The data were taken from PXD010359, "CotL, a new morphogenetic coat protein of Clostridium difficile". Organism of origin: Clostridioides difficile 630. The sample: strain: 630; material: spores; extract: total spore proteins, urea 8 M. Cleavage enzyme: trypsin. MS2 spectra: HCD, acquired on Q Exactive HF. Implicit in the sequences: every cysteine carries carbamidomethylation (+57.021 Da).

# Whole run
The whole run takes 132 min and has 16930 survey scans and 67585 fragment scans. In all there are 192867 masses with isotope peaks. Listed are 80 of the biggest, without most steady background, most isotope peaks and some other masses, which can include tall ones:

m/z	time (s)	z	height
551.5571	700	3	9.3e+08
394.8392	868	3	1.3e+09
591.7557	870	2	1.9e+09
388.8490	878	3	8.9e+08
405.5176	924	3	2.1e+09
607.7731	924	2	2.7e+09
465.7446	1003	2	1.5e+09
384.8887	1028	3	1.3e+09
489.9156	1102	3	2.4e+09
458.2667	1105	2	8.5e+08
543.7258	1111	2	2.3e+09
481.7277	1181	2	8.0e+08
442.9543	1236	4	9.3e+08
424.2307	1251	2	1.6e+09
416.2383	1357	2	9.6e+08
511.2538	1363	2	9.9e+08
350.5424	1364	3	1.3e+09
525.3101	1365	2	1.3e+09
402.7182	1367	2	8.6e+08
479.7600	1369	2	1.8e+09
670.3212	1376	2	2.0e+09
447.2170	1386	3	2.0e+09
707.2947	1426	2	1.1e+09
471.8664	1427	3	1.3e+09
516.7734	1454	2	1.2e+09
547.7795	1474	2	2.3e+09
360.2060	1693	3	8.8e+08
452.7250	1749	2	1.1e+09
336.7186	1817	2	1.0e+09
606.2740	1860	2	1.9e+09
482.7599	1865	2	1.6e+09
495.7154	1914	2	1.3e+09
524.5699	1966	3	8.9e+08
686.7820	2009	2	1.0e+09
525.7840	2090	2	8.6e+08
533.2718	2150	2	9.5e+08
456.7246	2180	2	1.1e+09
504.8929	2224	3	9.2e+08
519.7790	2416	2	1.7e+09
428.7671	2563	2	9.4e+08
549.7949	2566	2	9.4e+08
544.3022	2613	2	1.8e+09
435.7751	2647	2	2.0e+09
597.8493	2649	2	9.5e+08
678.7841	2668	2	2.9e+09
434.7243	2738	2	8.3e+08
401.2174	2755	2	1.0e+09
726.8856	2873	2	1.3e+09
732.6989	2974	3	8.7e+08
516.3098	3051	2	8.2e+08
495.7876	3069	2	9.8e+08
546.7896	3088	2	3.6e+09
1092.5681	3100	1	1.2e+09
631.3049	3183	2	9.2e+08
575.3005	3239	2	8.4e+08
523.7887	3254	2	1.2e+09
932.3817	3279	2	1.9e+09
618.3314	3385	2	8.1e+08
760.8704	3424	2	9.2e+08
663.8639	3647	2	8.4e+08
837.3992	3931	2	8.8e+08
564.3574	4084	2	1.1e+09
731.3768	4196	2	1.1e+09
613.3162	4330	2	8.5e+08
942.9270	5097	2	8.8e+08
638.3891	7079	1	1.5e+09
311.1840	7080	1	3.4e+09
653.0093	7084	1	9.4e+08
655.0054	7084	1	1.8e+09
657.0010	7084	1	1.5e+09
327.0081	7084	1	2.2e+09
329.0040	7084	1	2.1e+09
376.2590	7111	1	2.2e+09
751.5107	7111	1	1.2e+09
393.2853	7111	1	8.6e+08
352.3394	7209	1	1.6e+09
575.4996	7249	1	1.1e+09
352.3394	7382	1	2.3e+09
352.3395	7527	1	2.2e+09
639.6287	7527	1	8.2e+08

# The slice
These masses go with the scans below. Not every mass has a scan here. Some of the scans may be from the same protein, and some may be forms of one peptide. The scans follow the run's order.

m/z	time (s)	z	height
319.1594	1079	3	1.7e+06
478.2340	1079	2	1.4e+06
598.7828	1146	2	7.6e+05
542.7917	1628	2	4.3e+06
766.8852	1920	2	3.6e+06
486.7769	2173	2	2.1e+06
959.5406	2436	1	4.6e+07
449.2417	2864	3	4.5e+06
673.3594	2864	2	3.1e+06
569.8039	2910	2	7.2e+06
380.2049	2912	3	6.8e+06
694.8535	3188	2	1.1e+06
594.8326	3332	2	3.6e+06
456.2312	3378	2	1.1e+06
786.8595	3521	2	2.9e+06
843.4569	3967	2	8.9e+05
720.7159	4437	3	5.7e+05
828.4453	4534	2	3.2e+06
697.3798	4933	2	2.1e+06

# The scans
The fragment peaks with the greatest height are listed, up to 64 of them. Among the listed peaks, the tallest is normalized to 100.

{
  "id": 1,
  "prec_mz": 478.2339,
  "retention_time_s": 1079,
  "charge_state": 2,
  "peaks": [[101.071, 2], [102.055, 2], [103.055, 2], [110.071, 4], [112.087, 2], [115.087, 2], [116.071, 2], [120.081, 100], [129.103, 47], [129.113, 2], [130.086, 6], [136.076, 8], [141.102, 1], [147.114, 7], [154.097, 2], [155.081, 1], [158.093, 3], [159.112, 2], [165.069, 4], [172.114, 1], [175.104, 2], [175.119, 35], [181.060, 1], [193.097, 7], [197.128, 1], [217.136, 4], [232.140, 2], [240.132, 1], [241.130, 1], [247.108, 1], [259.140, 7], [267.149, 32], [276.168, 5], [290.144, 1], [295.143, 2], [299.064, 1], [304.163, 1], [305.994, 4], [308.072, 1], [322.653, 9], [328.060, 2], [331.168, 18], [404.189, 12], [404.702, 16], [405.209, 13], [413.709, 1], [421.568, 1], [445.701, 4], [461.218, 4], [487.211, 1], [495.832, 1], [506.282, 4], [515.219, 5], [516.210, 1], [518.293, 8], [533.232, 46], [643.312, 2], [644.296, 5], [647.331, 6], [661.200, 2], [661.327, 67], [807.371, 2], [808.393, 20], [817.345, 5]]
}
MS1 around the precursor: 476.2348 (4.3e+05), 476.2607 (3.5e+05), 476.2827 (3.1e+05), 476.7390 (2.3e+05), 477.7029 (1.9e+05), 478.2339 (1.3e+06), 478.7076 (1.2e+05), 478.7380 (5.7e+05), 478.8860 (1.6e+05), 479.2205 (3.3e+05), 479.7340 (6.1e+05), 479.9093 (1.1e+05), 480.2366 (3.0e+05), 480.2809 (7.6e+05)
Assigned peaks: 175.119 is y1; 290.144 is y2; 404.189 is y3; 533.232 is y4; 661.327 is y5; 331.168 is y5++; 808.393 is y6; 404.702 is y6++; 295.143 is b2; 158.093 is y1-NH3; 515.219 is y4-H2O; 516.210 is y4-NH3; 643.312 is y5-H2O; 644.296 is y5-NH3; 322.653 is y5-NH3++; 267.149 is a2; 487.211 is int KEND; 102.055 is imm. E; 112.087 is imm. R-NH3; 120.081 is imm. F; 129.113 is imm. R
Possible sequences:
- FFKENDR, probability 99%
Source protein: UvrABC system protein B (uvrB, Q180R0)

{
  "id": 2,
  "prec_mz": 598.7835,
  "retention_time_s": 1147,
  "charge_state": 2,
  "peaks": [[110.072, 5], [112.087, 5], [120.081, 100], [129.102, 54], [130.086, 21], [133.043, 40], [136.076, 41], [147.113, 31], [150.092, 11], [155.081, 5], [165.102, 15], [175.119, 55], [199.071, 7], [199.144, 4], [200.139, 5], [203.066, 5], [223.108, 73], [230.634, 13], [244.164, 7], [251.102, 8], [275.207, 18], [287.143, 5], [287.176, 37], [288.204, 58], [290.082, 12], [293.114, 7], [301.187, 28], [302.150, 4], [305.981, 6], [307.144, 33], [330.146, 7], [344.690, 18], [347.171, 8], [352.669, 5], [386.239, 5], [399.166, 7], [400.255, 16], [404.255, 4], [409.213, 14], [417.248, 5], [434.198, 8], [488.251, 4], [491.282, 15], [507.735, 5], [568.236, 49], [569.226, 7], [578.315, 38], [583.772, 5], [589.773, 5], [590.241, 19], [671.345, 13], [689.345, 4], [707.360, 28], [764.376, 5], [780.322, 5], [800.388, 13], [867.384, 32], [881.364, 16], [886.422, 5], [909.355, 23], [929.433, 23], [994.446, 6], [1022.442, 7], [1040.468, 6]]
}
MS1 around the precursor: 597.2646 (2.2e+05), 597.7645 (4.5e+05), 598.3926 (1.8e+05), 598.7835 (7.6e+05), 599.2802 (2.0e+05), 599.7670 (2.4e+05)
Assigned peaks: 175.119 is y1; 288.204 is y2; 417.248 is y3; 287.176 is y4++; 344.690 is y5++; 409.213 is y6++; 251.102 is b2; 780.322 is b6; 909.355 is b7; 1022.442 is b8; 671.345 is y5-NH3; 800.388 is y6-NH3; 929.433 is y7-NH3; 223.108 is a2; 881.364 is a7; 994.446 is a8; 589.773 is precursor-H2O++; 112.087 is imm. R-NH3; 136.076 is imm. Y
Possible sequences:
- SYEEDRELR, probability 95%
Source protein: ATP-dependent RecD2 DNA helicase (recD2, Q18CM1)

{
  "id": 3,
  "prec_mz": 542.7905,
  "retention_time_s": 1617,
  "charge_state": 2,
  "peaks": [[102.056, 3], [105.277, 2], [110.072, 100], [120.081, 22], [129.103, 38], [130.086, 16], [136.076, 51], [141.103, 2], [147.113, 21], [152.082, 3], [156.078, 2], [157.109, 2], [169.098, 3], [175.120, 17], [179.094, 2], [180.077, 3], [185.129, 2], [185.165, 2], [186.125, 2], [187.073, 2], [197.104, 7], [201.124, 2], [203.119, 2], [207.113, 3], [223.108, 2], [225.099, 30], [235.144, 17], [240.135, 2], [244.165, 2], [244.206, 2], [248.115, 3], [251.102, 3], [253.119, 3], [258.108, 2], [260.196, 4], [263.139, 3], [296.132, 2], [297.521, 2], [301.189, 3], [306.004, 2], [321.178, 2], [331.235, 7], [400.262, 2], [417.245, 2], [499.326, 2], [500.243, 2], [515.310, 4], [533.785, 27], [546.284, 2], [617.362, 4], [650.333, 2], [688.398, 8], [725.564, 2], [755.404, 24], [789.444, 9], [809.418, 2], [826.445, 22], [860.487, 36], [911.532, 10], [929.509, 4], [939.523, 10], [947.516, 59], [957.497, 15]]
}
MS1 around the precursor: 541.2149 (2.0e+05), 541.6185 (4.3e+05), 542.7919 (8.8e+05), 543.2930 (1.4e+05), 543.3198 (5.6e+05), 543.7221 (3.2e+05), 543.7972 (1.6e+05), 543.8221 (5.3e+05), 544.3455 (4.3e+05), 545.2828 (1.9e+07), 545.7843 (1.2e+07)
Assigned peaks: 175.120 is y1; 417.245 is y3; 617.362 is y5; 688.398 is y6; 789.444 is y7; 860.487 is y8; 947.516 is y9; 225.099 is b2; 296.132 is b3; 157.109 is y1-H2O; 929.509 is y9-H2O; 650.333 is b7-H2O; 197.104 is a2; 533.785 is precursor-H2O++; 201.124 is int SI; 102.056 is imm. E; 110.072 is imm. H
Possible sequences:
- HSATASILER, probability 99%
Source protein: UvrABC system protein B (uvrB, Q180R0)

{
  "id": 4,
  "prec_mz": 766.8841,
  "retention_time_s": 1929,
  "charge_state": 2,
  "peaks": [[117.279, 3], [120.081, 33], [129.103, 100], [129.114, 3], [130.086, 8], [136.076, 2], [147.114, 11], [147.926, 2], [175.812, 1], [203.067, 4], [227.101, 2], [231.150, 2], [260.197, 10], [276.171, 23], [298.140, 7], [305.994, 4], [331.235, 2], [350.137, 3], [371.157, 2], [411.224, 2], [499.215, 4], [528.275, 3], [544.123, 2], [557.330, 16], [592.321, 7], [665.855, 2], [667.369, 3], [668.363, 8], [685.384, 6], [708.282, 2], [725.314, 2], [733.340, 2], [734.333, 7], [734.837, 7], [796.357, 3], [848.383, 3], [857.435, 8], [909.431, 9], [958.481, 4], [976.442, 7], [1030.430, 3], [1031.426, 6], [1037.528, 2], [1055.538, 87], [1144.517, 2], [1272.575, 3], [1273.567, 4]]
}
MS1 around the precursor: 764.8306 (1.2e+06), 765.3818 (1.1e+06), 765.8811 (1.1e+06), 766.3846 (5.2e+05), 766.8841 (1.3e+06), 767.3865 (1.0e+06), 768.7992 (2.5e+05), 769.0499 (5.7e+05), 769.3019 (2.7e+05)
Assigned peaks: 147.114 is y1; 260.197 is y2; 331.235 is y3; 557.330 is y5; 685.384 is y6; 857.435 is y8; 958.481 is y9; 1055.538 is y10; 528.275 is y10++; 592.321 is y11++; 665.855 is y12++; 203.067 is b2; 350.137 is b3; 733.340 is b7; 848.383 is b8; 976.442 is b9; 1273.567 is b12; 129.103 is y1-H2O; 130.086 is y1-NH3; 667.369 is y6-H2O; 668.363 is y6-NH3; 1037.528 is y10-H2O; 227.101 is int PE; 276.171 is int FK; 298.140 is int PEA; 371.157 is int PTGD; 411.224 is int PEAI; 499.215 is int PTGDQ; 120.081 is imm. F
Possible sequences:
- SDFKPTGDQPEAIK, probability 99%
Source protein: UvrABC system protein B (uvrB, Q180R0)

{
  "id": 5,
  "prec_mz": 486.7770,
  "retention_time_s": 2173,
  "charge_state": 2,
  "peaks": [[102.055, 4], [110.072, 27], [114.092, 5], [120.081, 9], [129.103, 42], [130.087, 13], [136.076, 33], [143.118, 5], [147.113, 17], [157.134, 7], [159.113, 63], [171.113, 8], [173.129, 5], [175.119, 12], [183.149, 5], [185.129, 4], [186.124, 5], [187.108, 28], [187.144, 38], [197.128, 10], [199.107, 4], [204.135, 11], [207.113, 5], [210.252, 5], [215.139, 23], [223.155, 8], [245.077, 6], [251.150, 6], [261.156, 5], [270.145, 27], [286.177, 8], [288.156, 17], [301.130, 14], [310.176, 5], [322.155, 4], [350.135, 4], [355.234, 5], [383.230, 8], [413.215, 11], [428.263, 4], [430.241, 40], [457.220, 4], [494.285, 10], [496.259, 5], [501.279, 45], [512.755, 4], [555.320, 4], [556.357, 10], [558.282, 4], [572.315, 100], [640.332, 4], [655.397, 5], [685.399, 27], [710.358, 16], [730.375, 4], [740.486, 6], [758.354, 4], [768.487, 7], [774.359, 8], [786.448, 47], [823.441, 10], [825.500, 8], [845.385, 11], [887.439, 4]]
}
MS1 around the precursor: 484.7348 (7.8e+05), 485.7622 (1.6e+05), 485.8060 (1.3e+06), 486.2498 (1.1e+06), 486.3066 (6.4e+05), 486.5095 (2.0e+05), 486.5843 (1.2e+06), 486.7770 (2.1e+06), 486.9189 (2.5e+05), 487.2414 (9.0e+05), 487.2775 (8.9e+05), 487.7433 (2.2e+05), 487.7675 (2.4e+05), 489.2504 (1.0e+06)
Assigned peaks: 175.119 is y1; 430.241 is y4; 501.279 is y5; 572.315 is y6; 685.399 is y7; 786.448 is y8; 187.108 is b2; 288.156 is b3; 413.215 is y4-NH3; 270.145 is b3-H2O; 383.230 is b4-H2O; 159.113 is a2; 157.134 is int LA-CO; 171.113 is int PT-CO; 185.129 is int LA; 187.144 is int TL-CO; 197.128 is int TL-H2O; 199.107 is int PT; 215.139 is int TL; 286.177 is int TLA
Possible sequences:
- SVTLAAPTGR, probability 99%
Source protein: ATP-dependent RecD2 DNA helicase (recD2, Q18CM1)

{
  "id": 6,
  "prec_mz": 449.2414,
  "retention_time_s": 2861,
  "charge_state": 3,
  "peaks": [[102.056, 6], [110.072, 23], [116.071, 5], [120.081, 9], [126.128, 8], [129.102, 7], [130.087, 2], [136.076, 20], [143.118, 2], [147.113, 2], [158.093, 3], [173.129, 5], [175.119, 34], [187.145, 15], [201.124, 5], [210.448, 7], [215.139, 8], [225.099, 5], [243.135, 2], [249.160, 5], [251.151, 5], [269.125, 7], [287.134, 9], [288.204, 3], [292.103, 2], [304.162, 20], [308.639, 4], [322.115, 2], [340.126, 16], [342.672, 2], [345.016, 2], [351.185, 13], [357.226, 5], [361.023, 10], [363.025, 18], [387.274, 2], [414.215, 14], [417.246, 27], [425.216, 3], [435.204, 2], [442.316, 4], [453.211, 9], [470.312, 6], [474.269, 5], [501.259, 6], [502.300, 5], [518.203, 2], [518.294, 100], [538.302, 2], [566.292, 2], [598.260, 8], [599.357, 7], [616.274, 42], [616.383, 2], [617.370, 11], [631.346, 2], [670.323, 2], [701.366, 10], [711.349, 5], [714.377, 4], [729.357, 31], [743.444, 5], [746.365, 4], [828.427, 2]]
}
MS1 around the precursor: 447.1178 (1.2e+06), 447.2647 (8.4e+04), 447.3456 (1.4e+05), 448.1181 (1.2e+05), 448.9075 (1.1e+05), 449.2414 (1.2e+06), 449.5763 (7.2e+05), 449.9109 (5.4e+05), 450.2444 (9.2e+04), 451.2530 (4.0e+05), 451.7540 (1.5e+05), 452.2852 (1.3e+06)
Assigned peaks: 175.119 is y1; 304.162 is y2; 417.246 is y3; 518.294 is y4; 414.215 is b3; 616.274 is b5; 308.639 is b5++; 729.357 is b6; 828.427 is b7; 158.093 is y1-NH3; 287.134 is y2-NH3; 599.357 is y5-H2O; 598.260 is b5-H2O; 711.349 is b6-H2O; 249.160 is a2; 701.366 is a6; 173.129 is int VT-CO; 187.145 is int TL-CO; 201.124 is int VT; 215.139 is int TL; 225.099 is int HS; 243.135 is int LE; 251.151 is int LH; 322.115 is int HSD-H2O; 340.126 is int HSD; 453.211 is int LHSD; 102.056 is imm. E; 110.072 is imm. H; 136.076 is imm. Y
Possible sequences:
- YLHSDIVTLER, probability 99%
Source protein: UvrABC system protein B (uvrB, Q180R0)

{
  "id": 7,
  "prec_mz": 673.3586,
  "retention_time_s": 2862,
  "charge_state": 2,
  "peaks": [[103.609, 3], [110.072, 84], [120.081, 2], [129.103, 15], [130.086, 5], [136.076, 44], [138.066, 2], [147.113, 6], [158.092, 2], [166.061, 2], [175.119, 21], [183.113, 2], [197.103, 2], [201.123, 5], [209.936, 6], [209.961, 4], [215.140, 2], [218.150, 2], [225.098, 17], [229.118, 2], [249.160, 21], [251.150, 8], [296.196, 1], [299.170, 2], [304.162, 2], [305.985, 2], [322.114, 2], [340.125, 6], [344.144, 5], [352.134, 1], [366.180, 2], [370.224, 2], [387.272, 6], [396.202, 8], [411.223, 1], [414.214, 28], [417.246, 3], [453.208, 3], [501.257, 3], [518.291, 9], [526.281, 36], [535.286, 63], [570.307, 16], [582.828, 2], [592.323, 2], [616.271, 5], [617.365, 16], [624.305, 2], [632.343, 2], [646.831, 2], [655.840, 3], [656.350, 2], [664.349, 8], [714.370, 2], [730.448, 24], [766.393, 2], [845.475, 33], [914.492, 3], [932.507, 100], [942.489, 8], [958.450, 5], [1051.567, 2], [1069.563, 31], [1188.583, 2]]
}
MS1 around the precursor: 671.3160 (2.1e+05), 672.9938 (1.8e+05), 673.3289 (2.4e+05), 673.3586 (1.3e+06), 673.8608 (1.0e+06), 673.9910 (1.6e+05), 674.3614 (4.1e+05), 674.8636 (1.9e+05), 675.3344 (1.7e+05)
Same neutral mass as scan 6, at another charge and at about the same time. Shared peaks include scan 6's b3, b5, y1, y2, y3 and y4.
Assigned peaks: 175.119 is y1; 304.162 is y2; 417.246 is y3; 518.291 is y4; 617.365 is y5; 730.448 is y6; 845.475 is y7; 932.507 is y8; 1069.563 is y9; 535.286 is y9++; 414.214 is b3; 616.271 is b5; 158.092 is y1-NH3; 914.492 is y8-H2O; 526.281 is y9-H2O++; 582.828 is y10-H2O++; 396.202 is b3-H2O; 249.160 is a2; 664.349 is precursor-H2O++; 183.113 is int VT-H2O; 197.103 is int HS-CO; 201.123 is int VT; 215.140 is int TL; 225.098 is int HS; 229.118 is int DI; 251.150 is int LH; 322.114 is int HSD-H2O; 340.125 is int HSD; 453.208 is int LHSD; 110.072 is imm. H; 136.076 is imm. Y
Possible sequences:
- YLHSDIVTLER, probability 99%
Source protein: UvrABC system protein B (uvrB, Q180R0)

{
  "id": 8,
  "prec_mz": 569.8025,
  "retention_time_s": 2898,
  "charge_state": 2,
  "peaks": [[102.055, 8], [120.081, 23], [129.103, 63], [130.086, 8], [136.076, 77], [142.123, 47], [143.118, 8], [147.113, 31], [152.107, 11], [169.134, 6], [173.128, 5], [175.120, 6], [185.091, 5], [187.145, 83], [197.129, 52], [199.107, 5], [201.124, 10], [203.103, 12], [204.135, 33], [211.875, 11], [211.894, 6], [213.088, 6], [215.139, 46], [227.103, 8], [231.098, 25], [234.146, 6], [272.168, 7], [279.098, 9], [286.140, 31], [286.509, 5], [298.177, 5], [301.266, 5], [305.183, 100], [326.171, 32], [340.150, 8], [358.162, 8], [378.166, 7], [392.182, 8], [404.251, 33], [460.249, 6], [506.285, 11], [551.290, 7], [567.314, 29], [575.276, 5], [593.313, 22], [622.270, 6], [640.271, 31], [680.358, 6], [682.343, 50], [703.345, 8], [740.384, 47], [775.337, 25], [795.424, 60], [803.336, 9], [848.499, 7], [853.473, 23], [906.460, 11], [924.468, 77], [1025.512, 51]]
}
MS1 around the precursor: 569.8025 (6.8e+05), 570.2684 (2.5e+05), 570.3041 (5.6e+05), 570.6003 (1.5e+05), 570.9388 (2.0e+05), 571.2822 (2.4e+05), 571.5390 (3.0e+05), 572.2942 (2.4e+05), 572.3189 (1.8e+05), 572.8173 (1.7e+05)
Assigned peaks: 147.113 is y1; 204.135 is y2; 305.183 is y3; 404.251 is y4; 567.314 is y5; 682.343 is y6; 795.424 is y7; 924.468 is y8; 1025.512 is y9; 215.139 is b2; 129.103 is y1-H2O; 130.086 is y1-NH3; 906.460 is y8-H2O; 197.129 is b2-H2O; 326.171 is b3-H2O; 187.145 is a2; 173.128 is int VT-CO; 201.124 is int VT; 203.103 is int TE-CO; 213.088 is int TE-H2O; 231.098 is int TE; 279.098 is int DY; 340.150 is int EID-H2O; 358.162 is int EID; 378.166 is int DYV; 392.182 is int IDY; 102.055 is imm. E; 136.076 is imm. Y
Possible sequences:
- ITEIDYVTGK, probability 99%
Source protein: UvrABC system protein B (uvrB, Q180R0)

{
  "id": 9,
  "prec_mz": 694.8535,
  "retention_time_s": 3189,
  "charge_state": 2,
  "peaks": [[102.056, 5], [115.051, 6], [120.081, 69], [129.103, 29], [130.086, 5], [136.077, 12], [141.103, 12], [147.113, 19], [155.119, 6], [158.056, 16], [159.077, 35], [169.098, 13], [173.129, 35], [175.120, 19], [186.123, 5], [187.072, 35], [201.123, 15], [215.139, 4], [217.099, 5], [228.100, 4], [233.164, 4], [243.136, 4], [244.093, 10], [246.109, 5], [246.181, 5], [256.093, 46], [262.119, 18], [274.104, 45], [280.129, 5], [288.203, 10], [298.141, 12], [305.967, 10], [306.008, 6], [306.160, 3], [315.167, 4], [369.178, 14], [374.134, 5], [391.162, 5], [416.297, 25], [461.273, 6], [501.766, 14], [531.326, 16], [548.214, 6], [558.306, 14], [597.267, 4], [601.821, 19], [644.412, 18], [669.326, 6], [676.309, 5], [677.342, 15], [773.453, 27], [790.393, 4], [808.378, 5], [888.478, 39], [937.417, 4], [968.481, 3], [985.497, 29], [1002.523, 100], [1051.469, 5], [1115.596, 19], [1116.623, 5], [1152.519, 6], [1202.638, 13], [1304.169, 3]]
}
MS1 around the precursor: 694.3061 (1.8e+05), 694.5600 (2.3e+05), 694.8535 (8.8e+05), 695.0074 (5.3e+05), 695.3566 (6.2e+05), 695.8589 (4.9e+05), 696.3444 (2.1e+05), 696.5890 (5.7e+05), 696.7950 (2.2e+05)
Assigned peaks: 175.120 is y1; 288.203 is y2; 416.297 is y3; 531.326 is y4; 644.412 is y5; 773.453 is y6; 888.478 is y7; 1002.523 is y8; 501.766 is y8++; 1115.596 is y9; 558.306 is y9++; 1202.638 is y10; 601.821 is y10++; 187.072 is b2; 274.104 is b3; 985.497 is y8-NH3; 256.093 is b3-H2O; 369.178 is b4-H2O; 159.077 is a2; 246.109 is a3; 173.129 is int SI-CO; 201.123 is int SI; 215.139 is int EI-CO; 243.136 is int EI; 315.167 is int SIN; 102.056 is imm. E
Possible sequences:
- DASINDEIDKLR, probability 99%
Source protein: UvrABC system protein B (uvrB, Q180R0)

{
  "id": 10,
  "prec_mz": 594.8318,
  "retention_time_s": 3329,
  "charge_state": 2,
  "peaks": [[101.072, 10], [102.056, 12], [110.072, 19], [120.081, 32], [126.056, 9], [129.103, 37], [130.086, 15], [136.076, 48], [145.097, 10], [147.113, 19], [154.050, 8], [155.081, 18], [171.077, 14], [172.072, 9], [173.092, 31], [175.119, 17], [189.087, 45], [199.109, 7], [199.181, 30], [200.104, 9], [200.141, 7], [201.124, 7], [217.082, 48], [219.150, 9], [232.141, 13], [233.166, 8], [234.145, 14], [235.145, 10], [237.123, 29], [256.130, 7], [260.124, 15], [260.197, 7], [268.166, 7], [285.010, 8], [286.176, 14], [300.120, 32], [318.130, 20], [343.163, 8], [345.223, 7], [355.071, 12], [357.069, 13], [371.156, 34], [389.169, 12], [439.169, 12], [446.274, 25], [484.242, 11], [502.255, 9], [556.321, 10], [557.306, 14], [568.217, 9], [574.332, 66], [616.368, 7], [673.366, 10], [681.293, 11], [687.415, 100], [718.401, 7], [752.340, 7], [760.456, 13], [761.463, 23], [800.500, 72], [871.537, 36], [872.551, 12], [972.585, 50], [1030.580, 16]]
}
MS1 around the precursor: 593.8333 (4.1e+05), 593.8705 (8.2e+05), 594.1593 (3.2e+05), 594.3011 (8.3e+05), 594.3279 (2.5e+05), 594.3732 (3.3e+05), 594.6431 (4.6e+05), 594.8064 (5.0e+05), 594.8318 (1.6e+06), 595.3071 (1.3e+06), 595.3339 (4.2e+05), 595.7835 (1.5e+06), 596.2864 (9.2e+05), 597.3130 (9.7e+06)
Assigned peaks: 175.119 is y1; 232.141 is y2; 345.223 is y3; 446.274 is y4; 574.332 is y5; 687.415 is y6; 800.500 is y7; 871.537 is y8; 972.585 is y9; 217.082 is b2; 318.130 is b3; 389.169 is b4; 502.255 is b5; 556.321 is y5-H2O; 557.306 is y5-NH3; 300.120 is b3-H2O; 371.156 is b4-H2O; 484.242 is b5-H2O; 189.087 is a2; 145.097 is int TA-CO; 155.081 is int TA-H2O; 173.092 is int TA; 268.166 is int TAL-H2O; 286.176 is int TAL; 101.072 is imm. Q; 102.056 is imm. E
Possible sequences:
- SETALIQTIGR, probability 99%
Source protein: UvrABC system protein B (uvrB, Q180R0)

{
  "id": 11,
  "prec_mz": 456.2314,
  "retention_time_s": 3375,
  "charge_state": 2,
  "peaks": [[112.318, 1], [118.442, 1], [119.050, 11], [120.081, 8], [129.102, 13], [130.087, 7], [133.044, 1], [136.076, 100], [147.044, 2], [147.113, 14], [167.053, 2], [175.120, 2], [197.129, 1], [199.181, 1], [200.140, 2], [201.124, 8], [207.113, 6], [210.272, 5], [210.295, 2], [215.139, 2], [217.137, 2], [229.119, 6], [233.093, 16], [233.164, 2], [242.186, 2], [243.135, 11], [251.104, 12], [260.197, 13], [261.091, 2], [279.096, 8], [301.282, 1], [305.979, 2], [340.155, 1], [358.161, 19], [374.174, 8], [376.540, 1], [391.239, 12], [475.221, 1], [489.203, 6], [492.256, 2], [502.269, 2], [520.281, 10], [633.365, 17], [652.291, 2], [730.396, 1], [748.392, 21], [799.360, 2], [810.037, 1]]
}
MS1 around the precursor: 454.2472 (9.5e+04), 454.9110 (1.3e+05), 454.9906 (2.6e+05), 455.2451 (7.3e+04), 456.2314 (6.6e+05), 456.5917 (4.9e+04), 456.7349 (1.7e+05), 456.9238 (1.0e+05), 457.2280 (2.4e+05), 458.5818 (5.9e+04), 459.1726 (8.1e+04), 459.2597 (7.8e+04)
Assigned peaks: 147.113 is y1; 260.197 is y2; 391.239 is y3; 520.281 is y4; 633.365 is y5; 748.392 is y6; 279.096 is b2; 129.102 is y1-H2O; 130.087 is y1-NH3; 242.186 is y2-H2O; 502.269 is y4-H2O; 261.091 is b2-H2O; 374.174 is b3-H2O; 251.104 is a2; 201.124 is int DI-CO; 215.139 is int IE-CO; 229.119 is int DI; 243.135 is int IE; 358.161 is int DIE; 489.203 is int DIEM; 136.076 is imm. Y
Possible sequences:
- YDIEMLK, probability 99%
Source protein: UvrABC system protein B (uvrB, Q180R0)

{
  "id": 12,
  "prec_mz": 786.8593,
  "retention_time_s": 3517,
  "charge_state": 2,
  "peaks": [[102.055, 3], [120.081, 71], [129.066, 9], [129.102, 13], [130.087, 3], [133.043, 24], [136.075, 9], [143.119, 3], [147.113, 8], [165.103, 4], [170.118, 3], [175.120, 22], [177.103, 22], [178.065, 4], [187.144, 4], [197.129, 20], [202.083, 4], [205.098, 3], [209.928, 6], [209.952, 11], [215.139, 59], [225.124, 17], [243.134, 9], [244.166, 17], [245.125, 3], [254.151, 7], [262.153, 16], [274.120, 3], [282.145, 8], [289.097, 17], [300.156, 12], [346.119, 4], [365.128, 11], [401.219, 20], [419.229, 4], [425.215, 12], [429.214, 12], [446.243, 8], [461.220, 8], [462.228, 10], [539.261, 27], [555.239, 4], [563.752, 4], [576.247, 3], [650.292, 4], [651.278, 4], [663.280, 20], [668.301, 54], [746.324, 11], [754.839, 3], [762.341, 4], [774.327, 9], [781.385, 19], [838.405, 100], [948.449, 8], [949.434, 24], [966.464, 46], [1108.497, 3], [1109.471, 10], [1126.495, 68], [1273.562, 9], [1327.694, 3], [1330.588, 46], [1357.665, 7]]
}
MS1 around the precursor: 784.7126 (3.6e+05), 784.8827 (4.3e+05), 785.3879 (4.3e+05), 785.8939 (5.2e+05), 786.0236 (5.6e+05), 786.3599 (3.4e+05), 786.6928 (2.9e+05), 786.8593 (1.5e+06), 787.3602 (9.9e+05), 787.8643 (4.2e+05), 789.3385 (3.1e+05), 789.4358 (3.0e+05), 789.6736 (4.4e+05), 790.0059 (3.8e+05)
Assigned peaks: 175.120 is y1; 262.153 is y2; 425.215 is y3; 539.261 is y4; 668.301 is y5; 781.385 is y6; 838.405 is y7; 966.464 is y8; 1126.495 is y9; 563.752 is y9++; 1273.562 is y10; 1330.588 is y11; 243.134 is b2; 300.156 is b3; 245.125 is y2-NH3; 650.292 is y5-H2O; 651.278 is y5-NH3; 948.449 is y8-H2O; 949.434 is y8-NH3; 1108.497 is y9-H2O; 1109.471 is y9-NH3; 555.239 is y9-NH3++; 225.124 is b2-H2O; 282.145 is b3-H2O; 429.214 is b4-H2O; 774.327 is b7-H2O; 102.055 is a1; 215.139 is a2; 177.103 is int GF-CO; 205.098 is int GF; 289.097 is int CQ; 346.119 is int CQG; 365.128 is int GFC; 120.081 is imm. F; 133.043 is imm. C(cam); 136.075 is imm. Y
Possible sequences:
- EIGFCQGIENYSR, probability 99%
Source protein: UvrABC system protein B (uvrB, Q180R0)

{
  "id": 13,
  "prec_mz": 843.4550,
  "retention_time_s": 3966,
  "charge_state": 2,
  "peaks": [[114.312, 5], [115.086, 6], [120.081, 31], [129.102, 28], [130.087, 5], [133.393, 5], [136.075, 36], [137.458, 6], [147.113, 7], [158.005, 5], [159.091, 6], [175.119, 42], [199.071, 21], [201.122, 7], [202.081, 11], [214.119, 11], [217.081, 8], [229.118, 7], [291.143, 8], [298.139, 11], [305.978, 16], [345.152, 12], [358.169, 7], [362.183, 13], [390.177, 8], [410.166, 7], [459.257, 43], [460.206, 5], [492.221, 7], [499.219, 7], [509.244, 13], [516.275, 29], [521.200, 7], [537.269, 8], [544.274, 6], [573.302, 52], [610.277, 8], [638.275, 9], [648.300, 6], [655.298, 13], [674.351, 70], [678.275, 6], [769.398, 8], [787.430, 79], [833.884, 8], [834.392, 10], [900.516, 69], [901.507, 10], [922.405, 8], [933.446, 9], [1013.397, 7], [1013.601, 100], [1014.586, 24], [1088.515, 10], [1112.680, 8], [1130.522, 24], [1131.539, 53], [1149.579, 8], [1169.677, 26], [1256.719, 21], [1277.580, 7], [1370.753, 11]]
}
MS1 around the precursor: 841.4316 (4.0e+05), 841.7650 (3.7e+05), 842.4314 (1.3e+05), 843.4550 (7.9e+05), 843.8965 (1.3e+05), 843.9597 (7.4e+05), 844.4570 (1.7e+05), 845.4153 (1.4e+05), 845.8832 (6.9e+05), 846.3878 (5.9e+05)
Assigned peaks: 147.113 is y1; 459.257 is y5; 516.275 is y6; 573.302 is y7; 674.351 is y8; 787.430 is y9; 900.516 is y10; 1013.601 is y11; 1112.680 is y12; 1169.677 is y13; 1256.719 is y14; 1370.753 is y15; 217.081 is b2; 129.102 is y1-H2O; 130.087 is y1-NH3; 199.071 is b2-H2O; 298.139 is b3-H2O; 499.219 is b5-H2O; 655.298 is b7-H2O; 202.081 is int NS; 214.119 is int VN; 358.169 is int VNSG
Possible sequences:
- ESVNSGVLIITGGPGTGK, probability 99%
Source protein: ATP-dependent RecD2 DNA helicase (recD2, Q18CM1)

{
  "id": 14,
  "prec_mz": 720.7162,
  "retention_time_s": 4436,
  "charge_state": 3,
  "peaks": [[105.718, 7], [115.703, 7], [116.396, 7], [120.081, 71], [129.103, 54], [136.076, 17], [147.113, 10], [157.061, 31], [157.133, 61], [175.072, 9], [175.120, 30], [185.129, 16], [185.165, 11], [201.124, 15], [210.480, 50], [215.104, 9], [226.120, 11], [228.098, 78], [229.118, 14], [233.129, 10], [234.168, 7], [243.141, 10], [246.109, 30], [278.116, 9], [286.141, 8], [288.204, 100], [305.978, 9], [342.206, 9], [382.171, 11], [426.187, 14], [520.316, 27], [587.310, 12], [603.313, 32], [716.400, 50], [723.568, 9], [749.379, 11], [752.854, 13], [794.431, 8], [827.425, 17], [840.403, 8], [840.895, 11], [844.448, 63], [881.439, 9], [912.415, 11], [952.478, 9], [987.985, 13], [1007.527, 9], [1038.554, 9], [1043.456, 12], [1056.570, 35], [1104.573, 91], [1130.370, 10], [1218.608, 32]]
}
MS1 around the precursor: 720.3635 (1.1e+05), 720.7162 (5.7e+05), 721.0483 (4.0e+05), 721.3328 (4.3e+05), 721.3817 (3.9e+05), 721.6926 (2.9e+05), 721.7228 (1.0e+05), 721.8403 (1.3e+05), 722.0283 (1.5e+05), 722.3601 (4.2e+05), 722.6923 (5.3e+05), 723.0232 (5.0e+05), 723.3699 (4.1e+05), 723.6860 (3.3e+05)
Assigned peaks: 175.120 is y1; 288.204 is y2; 603.313 is y5; 716.400 is y6; 844.448 is y7; 1007.527 is y8; 1104.573 is y9; 1218.608 is y10; 175.072 is b2; 246.109 is b3; 587.310 is b6; 1056.570 is b10; 827.425 is y7-NH3; 157.061 is b2-H2O; 228.098 is b3-H2O; 1038.554 is b10-H2O; 157.133 is int AI-CO; 185.129 is int AI; 201.124 is int EV-CO; 229.118 is int EV; 342.206 is int IEV; 136.076 is imm. Y
Possible sequences:
- SSAIEVINKNPYQLAEDIR, probability 99%
Source protein: ATP-dependent RecD2 DNA helicase (recD2, Q18CM1)

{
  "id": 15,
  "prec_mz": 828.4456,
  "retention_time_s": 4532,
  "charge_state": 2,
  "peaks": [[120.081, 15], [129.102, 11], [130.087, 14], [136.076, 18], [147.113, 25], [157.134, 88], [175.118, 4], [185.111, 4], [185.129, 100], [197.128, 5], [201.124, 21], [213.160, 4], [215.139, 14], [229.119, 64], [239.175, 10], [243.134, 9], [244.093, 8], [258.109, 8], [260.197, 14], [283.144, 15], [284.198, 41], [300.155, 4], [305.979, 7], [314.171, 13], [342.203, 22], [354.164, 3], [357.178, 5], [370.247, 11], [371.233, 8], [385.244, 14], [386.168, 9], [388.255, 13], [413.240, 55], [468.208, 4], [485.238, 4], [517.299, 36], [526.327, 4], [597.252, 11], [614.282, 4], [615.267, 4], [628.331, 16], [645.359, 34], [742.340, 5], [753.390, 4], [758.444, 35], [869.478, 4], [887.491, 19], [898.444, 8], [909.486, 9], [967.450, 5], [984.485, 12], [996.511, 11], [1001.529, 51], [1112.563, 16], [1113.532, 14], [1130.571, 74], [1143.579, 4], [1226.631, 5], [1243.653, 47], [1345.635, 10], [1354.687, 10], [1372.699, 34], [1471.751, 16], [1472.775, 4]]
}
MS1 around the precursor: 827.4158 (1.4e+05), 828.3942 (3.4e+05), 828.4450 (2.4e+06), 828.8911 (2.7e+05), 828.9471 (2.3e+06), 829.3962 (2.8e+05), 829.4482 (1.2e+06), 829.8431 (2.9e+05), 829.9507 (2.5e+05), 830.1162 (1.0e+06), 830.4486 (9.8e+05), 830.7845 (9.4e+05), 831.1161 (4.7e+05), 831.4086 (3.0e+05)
Assigned peaks: 147.113 is y1; 260.197 is y2; 388.255 is y3; 517.299 is y4; 645.359 is y5; 758.444 is y6; 887.491 is y7; 1001.529 is y8; 1130.571 is y9; 1243.653 is y10; 1372.699 is y11; 185.129 is b2; 284.198 is b3; 413.240 is b4; 526.327 is b5; 129.102 is y1-H2O; 130.087 is y1-NH3; 370.247 is y3-H2O; 371.233 is y3-NH3; 628.331 is y5-NH3; 869.478 is y7-H2O; 1112.563 is y9-H2O; 1226.631 is y10-NH3; 1354.687 is y11-H2O; 157.134 is a2; 385.244 is a4; 201.124 is int VE-CO; 213.160 is int IV; 215.139 is int EI-CO; 229.119 is int VE; 243.134 is int EI; 244.093 is int EN; 258.109 is int QE; 342.203 is int IVE; 357.178 is int IEN; 386.168 is int QEQ; 485.238 is int NELQ
Possible sequences:
- AIVEIENELQEQIK, probability 99%
Source protein: UvrABC system protein B (uvrB, Q180R0)

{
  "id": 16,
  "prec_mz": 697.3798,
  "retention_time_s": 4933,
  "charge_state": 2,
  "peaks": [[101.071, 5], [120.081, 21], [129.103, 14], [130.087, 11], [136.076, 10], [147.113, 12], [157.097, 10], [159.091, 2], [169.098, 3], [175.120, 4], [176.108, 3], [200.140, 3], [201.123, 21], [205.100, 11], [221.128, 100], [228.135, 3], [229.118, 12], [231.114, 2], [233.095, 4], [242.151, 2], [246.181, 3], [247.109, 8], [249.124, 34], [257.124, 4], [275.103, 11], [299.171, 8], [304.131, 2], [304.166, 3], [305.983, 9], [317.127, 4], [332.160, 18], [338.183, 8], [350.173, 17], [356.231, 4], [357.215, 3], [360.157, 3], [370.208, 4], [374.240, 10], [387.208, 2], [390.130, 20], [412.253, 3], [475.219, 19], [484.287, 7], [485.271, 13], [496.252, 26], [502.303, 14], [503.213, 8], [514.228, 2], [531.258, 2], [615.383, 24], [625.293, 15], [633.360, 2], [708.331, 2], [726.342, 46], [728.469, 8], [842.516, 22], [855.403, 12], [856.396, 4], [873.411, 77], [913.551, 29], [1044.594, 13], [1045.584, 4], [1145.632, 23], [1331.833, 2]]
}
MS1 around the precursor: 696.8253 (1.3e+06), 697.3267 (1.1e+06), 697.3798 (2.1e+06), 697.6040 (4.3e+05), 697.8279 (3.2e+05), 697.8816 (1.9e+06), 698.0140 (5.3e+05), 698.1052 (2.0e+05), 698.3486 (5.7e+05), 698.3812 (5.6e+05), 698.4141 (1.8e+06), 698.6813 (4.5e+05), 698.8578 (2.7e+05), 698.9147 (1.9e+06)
Assigned peaks: 147.113 is y1; 246.181 is y2; 374.240 is y3; 502.303 is y4; 615.383 is y5; 728.469 is y6; 842.516 is y7; 913.551 is y8; 1044.594 is y9; 1145.632 is y10; 249.124 is b2; 350.173 is b3; 129.103 is y1-H2O; 130.087 is y1-NH3; 356.231 is y3-H2O; 357.215 is y3-NH3; 484.287 is y4-H2O; 485.271 is y4-NH3; 231.114 is b2-H2O; 332.160 is b3-H2O; 221.128 is a2; 200.140 is int NI-CO; 205.100 is int TM-CO; 228.135 is int NI; 233.095 is int TM; 242.151 is int IQ; 257.124 is int QQ; 299.171 is int ANI; 304.131 is int TMA; 317.127 is int MAN; 370.208 is int IQQ; 101.071 is imm. Q; 120.081 is imm. F
Possible sequences:
- TFTMANIIQQVK, probability 99%
Source protein: UvrABC system protein B (uvrB, Q180R0)
Another precursor seems to contribute: QYDIFTEGTYR (2+), giving 175.120 is y1; 338.183 is y2; 496.252 is y4; 625.293 is y5; 726.342 is y6; 873.411 is y7

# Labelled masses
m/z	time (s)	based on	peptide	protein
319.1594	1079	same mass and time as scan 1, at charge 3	FFKENDR	uvrB
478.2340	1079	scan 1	FFKENDR	uvrB
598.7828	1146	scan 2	SYEEDRELR	recD2
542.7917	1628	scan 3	HSATASILER	uvrB
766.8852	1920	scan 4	SDFKPTGDQPEAIK	uvrB
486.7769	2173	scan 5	SVTLAAPTGR	recD2
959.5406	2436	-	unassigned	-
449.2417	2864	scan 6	YLHSDIVTLER	uvrB
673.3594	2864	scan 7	YLHSDIVTLER	uvrB
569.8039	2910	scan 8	ITEIDYVTGK	uvrB
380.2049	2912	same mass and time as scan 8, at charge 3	ITEIDYVTGK	uvrB
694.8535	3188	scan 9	DASINDEIDKLR	uvrB
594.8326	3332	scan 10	SETALIQTIGR	uvrB
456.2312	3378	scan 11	YDIEMLK	uvrB
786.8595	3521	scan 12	EIGFCQGIENYSR	uvrB
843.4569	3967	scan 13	ESVNSGVLIITGGPGTGK	recD2
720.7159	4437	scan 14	SSAIEVINKNPYQLAEDIR	recD2
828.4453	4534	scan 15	AIVEIENELQEQIK	uvrB
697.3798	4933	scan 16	TFTMANIIQQVK	uvrB

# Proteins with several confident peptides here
- Scans 1, 3, 4, 6, 7, 8, 9, 10, 11, 12, 15 and 16: 11 peptides of UvrABC system protein B (uvrB, Q180R0). These scans cover residues 7-20, 44-55, 110-131, 222-231, 257-277, 290-309, 472-482 and 528-538 of its 656 residues.
- Scans 2, 5, 13 and 14: 4 peptides of ATP-dependent RecD2 DNA helicase (recD2, Q18CM1). These scans cover residues 135-143, 168-186, 329-346 and 363-372 of its 739 residues.